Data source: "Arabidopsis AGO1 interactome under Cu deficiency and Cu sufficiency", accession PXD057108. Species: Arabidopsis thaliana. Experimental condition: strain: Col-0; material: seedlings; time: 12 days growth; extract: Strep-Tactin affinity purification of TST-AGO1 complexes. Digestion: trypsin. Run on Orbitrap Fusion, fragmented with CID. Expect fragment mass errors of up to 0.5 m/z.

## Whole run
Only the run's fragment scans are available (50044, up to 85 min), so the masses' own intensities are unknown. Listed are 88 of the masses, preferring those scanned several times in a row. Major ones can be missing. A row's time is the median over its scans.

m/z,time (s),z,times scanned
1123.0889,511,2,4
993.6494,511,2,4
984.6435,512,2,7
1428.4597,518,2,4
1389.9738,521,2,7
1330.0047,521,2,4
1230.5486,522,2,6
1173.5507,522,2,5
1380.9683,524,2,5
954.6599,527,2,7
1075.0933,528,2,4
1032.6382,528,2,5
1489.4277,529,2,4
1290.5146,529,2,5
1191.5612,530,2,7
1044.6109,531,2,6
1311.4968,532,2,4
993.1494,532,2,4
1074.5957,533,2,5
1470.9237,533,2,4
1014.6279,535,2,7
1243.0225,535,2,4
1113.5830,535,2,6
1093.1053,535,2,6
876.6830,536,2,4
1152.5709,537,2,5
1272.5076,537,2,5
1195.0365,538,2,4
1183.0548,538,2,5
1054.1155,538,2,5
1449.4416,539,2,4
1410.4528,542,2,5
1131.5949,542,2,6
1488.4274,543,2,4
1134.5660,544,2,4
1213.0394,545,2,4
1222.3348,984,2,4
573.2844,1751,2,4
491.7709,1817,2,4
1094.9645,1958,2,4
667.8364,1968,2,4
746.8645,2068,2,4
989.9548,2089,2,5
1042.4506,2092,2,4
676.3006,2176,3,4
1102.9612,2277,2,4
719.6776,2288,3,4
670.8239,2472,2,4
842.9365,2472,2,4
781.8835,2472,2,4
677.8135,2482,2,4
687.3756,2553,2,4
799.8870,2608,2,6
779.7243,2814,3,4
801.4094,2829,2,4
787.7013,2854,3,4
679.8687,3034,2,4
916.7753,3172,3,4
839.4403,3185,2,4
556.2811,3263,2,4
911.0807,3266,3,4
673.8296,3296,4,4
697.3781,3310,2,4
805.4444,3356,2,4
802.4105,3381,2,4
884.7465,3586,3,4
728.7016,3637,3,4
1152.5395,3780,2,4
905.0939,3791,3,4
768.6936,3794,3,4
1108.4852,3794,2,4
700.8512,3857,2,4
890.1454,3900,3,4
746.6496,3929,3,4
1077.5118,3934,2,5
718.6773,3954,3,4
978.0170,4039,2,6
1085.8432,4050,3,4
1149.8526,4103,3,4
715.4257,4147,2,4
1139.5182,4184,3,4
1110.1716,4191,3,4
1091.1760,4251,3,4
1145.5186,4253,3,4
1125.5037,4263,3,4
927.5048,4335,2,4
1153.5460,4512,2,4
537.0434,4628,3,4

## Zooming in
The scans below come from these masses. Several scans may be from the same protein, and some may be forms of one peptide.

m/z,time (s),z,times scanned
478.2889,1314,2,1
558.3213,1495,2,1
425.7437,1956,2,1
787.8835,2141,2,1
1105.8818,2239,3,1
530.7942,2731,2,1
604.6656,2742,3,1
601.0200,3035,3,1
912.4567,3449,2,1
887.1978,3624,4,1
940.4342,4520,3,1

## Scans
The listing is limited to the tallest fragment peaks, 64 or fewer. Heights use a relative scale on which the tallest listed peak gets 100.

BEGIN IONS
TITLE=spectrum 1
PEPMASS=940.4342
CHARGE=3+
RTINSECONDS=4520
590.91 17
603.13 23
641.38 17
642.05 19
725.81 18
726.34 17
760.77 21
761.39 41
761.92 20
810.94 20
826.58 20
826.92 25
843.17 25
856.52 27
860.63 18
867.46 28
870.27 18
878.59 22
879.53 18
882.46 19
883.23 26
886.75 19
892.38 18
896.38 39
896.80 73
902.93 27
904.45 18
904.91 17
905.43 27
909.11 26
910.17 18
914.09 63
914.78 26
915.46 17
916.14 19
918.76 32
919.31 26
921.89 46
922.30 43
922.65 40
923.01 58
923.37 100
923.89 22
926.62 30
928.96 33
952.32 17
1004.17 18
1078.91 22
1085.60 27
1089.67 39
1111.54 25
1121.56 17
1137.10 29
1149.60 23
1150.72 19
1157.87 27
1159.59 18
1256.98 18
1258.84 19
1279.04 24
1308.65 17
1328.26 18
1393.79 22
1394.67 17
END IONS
Peptide: DPNGQQDLGNQLLGAVNGFNNFDWNA with an M+1 precursor (40%) / DPNGQQDLGNQLLGAVNGFN[+0.9840]NFDWNA (5%)
Deamidation and a 13C precursor both add about 1 Da.
Source protein: Transcriptional corepressor SEUSS (SEU, Q8W234), if the peptide is right
Assigned peaks for the leading candidate:
1393.79	b13
725.81	b14++
761.39	b15++
810.94	b16++
896.80	b18++
1157.87	b22++
1394.67	b13 M+1

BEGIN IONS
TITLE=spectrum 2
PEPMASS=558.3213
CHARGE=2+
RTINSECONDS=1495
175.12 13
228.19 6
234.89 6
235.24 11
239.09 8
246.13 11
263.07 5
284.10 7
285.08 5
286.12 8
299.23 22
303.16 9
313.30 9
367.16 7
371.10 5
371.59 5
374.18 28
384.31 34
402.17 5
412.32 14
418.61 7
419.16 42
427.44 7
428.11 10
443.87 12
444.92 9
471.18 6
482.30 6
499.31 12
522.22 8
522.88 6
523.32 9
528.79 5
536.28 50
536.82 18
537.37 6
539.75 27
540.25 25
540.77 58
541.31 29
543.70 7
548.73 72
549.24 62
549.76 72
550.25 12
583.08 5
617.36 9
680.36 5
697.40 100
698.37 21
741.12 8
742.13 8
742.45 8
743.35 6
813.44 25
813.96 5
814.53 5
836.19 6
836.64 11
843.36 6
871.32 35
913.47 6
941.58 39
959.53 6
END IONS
Peptide: YVRPTPVQR (90%)
Source protein: DEAD-box ATP-dependent RNA helicase 11 (RH11, Q8LA13)
Assigned peaks:
175.12	y1
303.16	y2
499.31	y4
697.40	y6
427.44	y7++
263.07	b2
419.16	b3
617.36	b5
813.44	b7
941.58	b8
286.12	y2-NH3
384.31	y3-H2O
482.30	y4-NH3
680.36	y6-NH3
246.13	b2-NH3
235.24	a2
549.24	prec-H2O++
698.37	y6 M+1

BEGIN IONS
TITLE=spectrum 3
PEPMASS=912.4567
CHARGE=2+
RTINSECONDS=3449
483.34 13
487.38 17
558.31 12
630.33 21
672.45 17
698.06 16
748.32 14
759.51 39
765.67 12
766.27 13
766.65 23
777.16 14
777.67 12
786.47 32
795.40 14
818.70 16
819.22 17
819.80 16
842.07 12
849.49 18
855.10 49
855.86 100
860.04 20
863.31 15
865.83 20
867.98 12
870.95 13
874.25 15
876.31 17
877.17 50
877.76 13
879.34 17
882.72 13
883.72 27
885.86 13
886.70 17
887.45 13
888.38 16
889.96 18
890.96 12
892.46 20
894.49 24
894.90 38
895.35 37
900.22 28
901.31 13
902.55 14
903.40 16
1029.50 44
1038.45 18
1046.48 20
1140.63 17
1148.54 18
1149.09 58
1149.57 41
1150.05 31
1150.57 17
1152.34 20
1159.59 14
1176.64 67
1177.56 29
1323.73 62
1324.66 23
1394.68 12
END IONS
Peptide: SGIATAFFNENNAQLAR (99%)
Source protein: DEAD-box ATP-dependent RNA helicase 11 (RH11, Q8LA13)
Assigned peaks:
487.38	y4
558.31	y5
672.45	y6
786.47	y7
1029.50	y9
1176.64	y10
1323.73	y11
1394.68	y12
698.06	y12++
795.40	b8
1038.45	b10
1159.59	y10-NH3
483.34	b6-H2O
630.33	b7-H2O
892.46	b9-NH3
903.40	prec-H2O++
1177.56	y10 M+1
1324.66	y11 M+1

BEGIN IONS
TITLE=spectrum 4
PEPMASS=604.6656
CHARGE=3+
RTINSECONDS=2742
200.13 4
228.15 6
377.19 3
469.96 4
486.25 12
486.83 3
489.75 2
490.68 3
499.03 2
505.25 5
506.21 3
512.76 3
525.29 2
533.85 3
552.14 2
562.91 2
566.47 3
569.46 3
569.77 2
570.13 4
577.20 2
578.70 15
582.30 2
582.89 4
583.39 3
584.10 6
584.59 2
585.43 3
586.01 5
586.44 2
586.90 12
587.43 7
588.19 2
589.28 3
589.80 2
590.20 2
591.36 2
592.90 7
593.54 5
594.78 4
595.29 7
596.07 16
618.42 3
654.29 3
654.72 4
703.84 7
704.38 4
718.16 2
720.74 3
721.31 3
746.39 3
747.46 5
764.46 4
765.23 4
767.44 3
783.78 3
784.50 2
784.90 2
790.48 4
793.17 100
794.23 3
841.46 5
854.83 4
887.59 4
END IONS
Peptide: NLGSVKLEPQQIQAMR (99%)
Source protein: Transcriptional corepressor SEUSS (SEU, Q8W234)
Assigned peaks:
377.19	y3
505.25	y4
618.42	y5
746.39	y6
486.25	y8++
793.17	y14++
228.15	b2
841.46	b8
200.13	a2

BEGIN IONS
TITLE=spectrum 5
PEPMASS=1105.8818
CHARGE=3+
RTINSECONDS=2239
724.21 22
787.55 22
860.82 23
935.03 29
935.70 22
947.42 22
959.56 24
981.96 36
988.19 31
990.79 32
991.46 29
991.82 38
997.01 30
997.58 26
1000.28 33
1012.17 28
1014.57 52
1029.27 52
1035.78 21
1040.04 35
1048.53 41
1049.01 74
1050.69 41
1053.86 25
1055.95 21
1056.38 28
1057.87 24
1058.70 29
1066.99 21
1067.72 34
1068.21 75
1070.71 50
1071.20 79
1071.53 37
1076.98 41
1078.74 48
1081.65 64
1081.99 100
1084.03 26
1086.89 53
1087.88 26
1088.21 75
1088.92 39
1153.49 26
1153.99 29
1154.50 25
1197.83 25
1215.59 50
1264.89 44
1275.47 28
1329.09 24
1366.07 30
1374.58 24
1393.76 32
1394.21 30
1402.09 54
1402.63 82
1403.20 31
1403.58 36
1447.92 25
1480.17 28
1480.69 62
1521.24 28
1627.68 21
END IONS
Peptide: GGGLAGVGPVKMEPGQVSN[+0.9840]DQQHGQVQQQQQK (20%) / GGGLAGVGPVKMEPGQ[+0.9840]VSNDQQHGQVQQQQQK (15%) / GGGLAGVGPVKMEPGQVSNDQQHGQVQQQQQK with an M+1 precursor (15%) / GGGLAGVGPVKMEPGQVSNDQ[+0.9840]QHGQVQQQQQK (15%)
Source protein: Transcriptional corepressor SEUSS (SEU, Q8W234), if the peptide is right
Assigned peaks for the leading candidate:
787.55	y6
1014.57	y8
1081.99	y19++
1374.58	y24++
1402.63	y25++
935.70	y25+++
1480.69	y27++
1049.01	y29+++
1068.21	y30+++
1153.49	b13
990.79	b21++
1215.59	b25++
1329.09	b27++
1521.24	b30++
997.58	y8-NH3

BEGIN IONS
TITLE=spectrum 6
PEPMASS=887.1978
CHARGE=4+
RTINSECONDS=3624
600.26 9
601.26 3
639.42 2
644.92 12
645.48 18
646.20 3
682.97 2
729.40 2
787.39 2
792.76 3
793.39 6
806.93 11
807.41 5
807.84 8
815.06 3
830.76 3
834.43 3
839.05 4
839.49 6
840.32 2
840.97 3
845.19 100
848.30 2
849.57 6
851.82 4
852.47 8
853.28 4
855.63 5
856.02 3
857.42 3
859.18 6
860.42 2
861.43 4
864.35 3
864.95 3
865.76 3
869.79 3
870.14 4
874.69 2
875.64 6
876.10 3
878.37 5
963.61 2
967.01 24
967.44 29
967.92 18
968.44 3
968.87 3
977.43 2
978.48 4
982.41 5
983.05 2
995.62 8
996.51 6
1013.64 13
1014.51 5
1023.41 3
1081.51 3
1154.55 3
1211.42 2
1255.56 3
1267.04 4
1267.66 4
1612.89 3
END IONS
Peptide: LSLSSLGGNAIPQFNIPNGAGTVAGEHPYGEHPSR with an M+1 precursor (55%)
Source protein: Protein MEI2-like 5 (ML5, Q8VWF5), if the peptide is right
Assigned peaks:
861.43	y17++
967.01	y19++
644.92	y19+++
1013.64	b11
1612.89	b16
995.62	b11-H2O
806.93	b16++ or y23-NH3+++
845.19	y7 or y24+++
1014.51	b11 M+1

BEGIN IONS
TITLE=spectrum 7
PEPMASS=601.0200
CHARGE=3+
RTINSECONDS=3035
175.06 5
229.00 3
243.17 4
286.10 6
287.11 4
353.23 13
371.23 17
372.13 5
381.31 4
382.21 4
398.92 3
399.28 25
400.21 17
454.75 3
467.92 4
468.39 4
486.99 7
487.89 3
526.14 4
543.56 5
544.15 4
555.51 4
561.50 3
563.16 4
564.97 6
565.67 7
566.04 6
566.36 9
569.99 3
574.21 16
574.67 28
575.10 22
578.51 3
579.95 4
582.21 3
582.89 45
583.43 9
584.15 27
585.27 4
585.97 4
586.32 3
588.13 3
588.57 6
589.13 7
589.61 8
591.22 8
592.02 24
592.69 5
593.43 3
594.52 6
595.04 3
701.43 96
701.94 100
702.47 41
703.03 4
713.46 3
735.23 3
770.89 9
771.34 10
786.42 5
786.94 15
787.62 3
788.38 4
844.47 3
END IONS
Peptide: unassigned

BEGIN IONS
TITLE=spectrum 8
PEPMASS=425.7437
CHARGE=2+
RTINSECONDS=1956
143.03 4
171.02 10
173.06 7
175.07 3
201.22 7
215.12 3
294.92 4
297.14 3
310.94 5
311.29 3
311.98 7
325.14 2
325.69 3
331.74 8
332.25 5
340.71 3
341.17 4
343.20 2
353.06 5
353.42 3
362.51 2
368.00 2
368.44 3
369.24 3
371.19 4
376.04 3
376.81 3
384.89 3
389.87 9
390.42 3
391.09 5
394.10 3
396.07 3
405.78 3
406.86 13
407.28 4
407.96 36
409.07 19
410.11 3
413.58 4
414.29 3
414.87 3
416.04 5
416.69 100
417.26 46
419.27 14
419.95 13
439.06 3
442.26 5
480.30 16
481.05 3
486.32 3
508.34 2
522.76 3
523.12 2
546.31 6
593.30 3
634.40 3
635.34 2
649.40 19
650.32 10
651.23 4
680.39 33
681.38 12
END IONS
Peptide: VASLAYAR (99%)
Source protein: Protein MEI2-like 5 (ML5, Q8VWF5) (or a close relative)
Assigned peaks:
175.07	y1
480.30	y4
593.30	y5
680.39	y6
171.02	b2
371.19	b4
442.26	b5
143.03	a2
416.69	prec-H2O++
681.38	y6 M+1

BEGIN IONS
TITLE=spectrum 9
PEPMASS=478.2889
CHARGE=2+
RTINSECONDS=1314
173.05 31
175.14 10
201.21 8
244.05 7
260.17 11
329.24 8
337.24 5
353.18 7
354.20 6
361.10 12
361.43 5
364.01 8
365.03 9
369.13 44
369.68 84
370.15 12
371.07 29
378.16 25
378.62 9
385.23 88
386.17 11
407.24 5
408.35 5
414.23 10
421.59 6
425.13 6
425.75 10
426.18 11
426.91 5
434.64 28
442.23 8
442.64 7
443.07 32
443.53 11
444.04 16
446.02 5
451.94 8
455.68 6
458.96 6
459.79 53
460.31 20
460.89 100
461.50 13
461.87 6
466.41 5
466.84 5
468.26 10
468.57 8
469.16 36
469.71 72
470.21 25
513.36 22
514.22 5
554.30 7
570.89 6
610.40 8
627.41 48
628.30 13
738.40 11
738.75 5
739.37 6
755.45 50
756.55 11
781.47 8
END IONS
Peptide: SLQNKPLR (99%)
Source protein: Protein MEI2-like 5 (ML5, Q8VWF5)
Assigned peaks:
175.14	y1
385.23	y3
513.36	y4
627.41	y5
755.45	y6
201.21	b2
329.24	b3
781.47	b7
610.40	y5-NH3
738.40	y6-NH3
425.13	b4-H2O
426.18	b4-NH3
554.30	b5-NH3
173.05	a2
469.71	prec-H2O++
386.17	y3 M+1
514.22	y4 M+1
628.30	y5 M+1
756.55	y6 M+1

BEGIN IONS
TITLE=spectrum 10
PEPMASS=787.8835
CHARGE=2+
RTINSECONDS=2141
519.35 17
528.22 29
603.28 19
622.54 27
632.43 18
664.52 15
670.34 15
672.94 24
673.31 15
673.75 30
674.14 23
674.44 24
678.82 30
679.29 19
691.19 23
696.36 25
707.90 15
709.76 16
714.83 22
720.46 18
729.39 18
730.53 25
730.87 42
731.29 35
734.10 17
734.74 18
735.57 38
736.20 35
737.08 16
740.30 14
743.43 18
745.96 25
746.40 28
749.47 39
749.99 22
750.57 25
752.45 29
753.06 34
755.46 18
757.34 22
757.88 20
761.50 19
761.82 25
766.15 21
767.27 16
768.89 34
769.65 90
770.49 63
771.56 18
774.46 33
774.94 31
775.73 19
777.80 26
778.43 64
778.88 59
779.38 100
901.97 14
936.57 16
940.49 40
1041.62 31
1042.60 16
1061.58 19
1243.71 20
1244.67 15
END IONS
Peptide: AFLSDTGHNISQER (99%)
Source protein: RNA-binding (RRM/RBD/RNP motifs) family protein (At3g21100, A0A1I9LQK5)
Assigned peaks:
519.35	y4
632.43	y5
746.40	y6
940.49	y8
1041.62	y9
1243.71	y11
622.54	y11++
678.82	y12++
752.45	y13++
729.39	y6-NH3
778.88	prec-H2O++
1042.60	y9 M+1
1244.67	y11 M+1

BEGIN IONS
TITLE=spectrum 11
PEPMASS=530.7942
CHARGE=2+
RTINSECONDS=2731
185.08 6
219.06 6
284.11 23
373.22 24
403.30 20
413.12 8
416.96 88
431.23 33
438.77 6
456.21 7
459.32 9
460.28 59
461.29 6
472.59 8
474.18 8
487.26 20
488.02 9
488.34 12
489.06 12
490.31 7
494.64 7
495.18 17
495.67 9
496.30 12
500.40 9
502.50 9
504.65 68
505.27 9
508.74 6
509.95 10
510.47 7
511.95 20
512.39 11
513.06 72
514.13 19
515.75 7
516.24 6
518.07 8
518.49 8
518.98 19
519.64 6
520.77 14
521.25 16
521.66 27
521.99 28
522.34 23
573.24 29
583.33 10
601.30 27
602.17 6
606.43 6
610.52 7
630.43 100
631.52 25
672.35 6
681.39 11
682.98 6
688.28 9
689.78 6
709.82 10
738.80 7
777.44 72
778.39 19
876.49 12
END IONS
Peptide: SPVFGLSPTR (99%)
Source protein: Protein MEI2-like 5 (ML5, Q8VWF5)
Assigned peaks:
373.22	y3
460.28	y4
573.24	y5
630.43	y6
777.44	y7
876.49	y8
438.77	y8++
487.26	y9++
185.08	b2
284.11	b3
431.23	b4
601.30	b6
688.28	b7
413.12	b4-H2O
583.33	b6-H2O
403.30	a4
521.99	prec-H2O++
461.29	y4 M+1
602.17	b6 M+1
631.52	y6 M+1
778.39	y7 M+1

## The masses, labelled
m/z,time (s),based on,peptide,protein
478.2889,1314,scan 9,SLQNKPLR,ML5
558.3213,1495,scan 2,YVRPTPVQR,RH11
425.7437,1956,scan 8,VASLAYAR,ML5 (or a close relative)
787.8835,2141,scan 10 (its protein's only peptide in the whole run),AFLSDTGHNISQER,RNA-binding (RRM/RBD/RNP motifs) family protein (A0A1I9LQK5) (rests on one peptide)
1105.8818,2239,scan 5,GGGLAGVGPVKMEPGQVSN[+0.9840]DQQHGQVQQQQQK (only a guess),"SEU, if the peptide is right"
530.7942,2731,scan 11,SPVFGLSPTR,ML5
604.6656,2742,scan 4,NLGSVKLEPQQIQAMR,SEU
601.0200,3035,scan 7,no label,-
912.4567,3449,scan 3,SGIATAFFNENNAQLAR,RH11
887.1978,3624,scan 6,LSLSSLGGNAIPQFNIPNGAGTVAGEHPYGEHPSR with an M+1 precursor (uncertain),"ML5, if the peptide is right"
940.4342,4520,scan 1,DPNGQQDLGNQLLGAVNGFNNFDWNA with an M+1 precursor (only a guess),"SEU, if the peptide is right"

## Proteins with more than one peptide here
- Scans 2 and 3: 2 peptides of DEAD-box ATP-dependent RNA helicase 11 (RH11, Q8LA13). These scans cover residues 171-179 and 505-521 of its 612 residues.
- Scans 8, 9 and 11: 3 peptides of Protein MEI2-like 5 (ML5, Q8VWF5). These scans cover residues 223-230, 384-393 and 729-736 of its 800 residues. 1 of the peptides could also come from a close relative. Scan 6 may belong here too.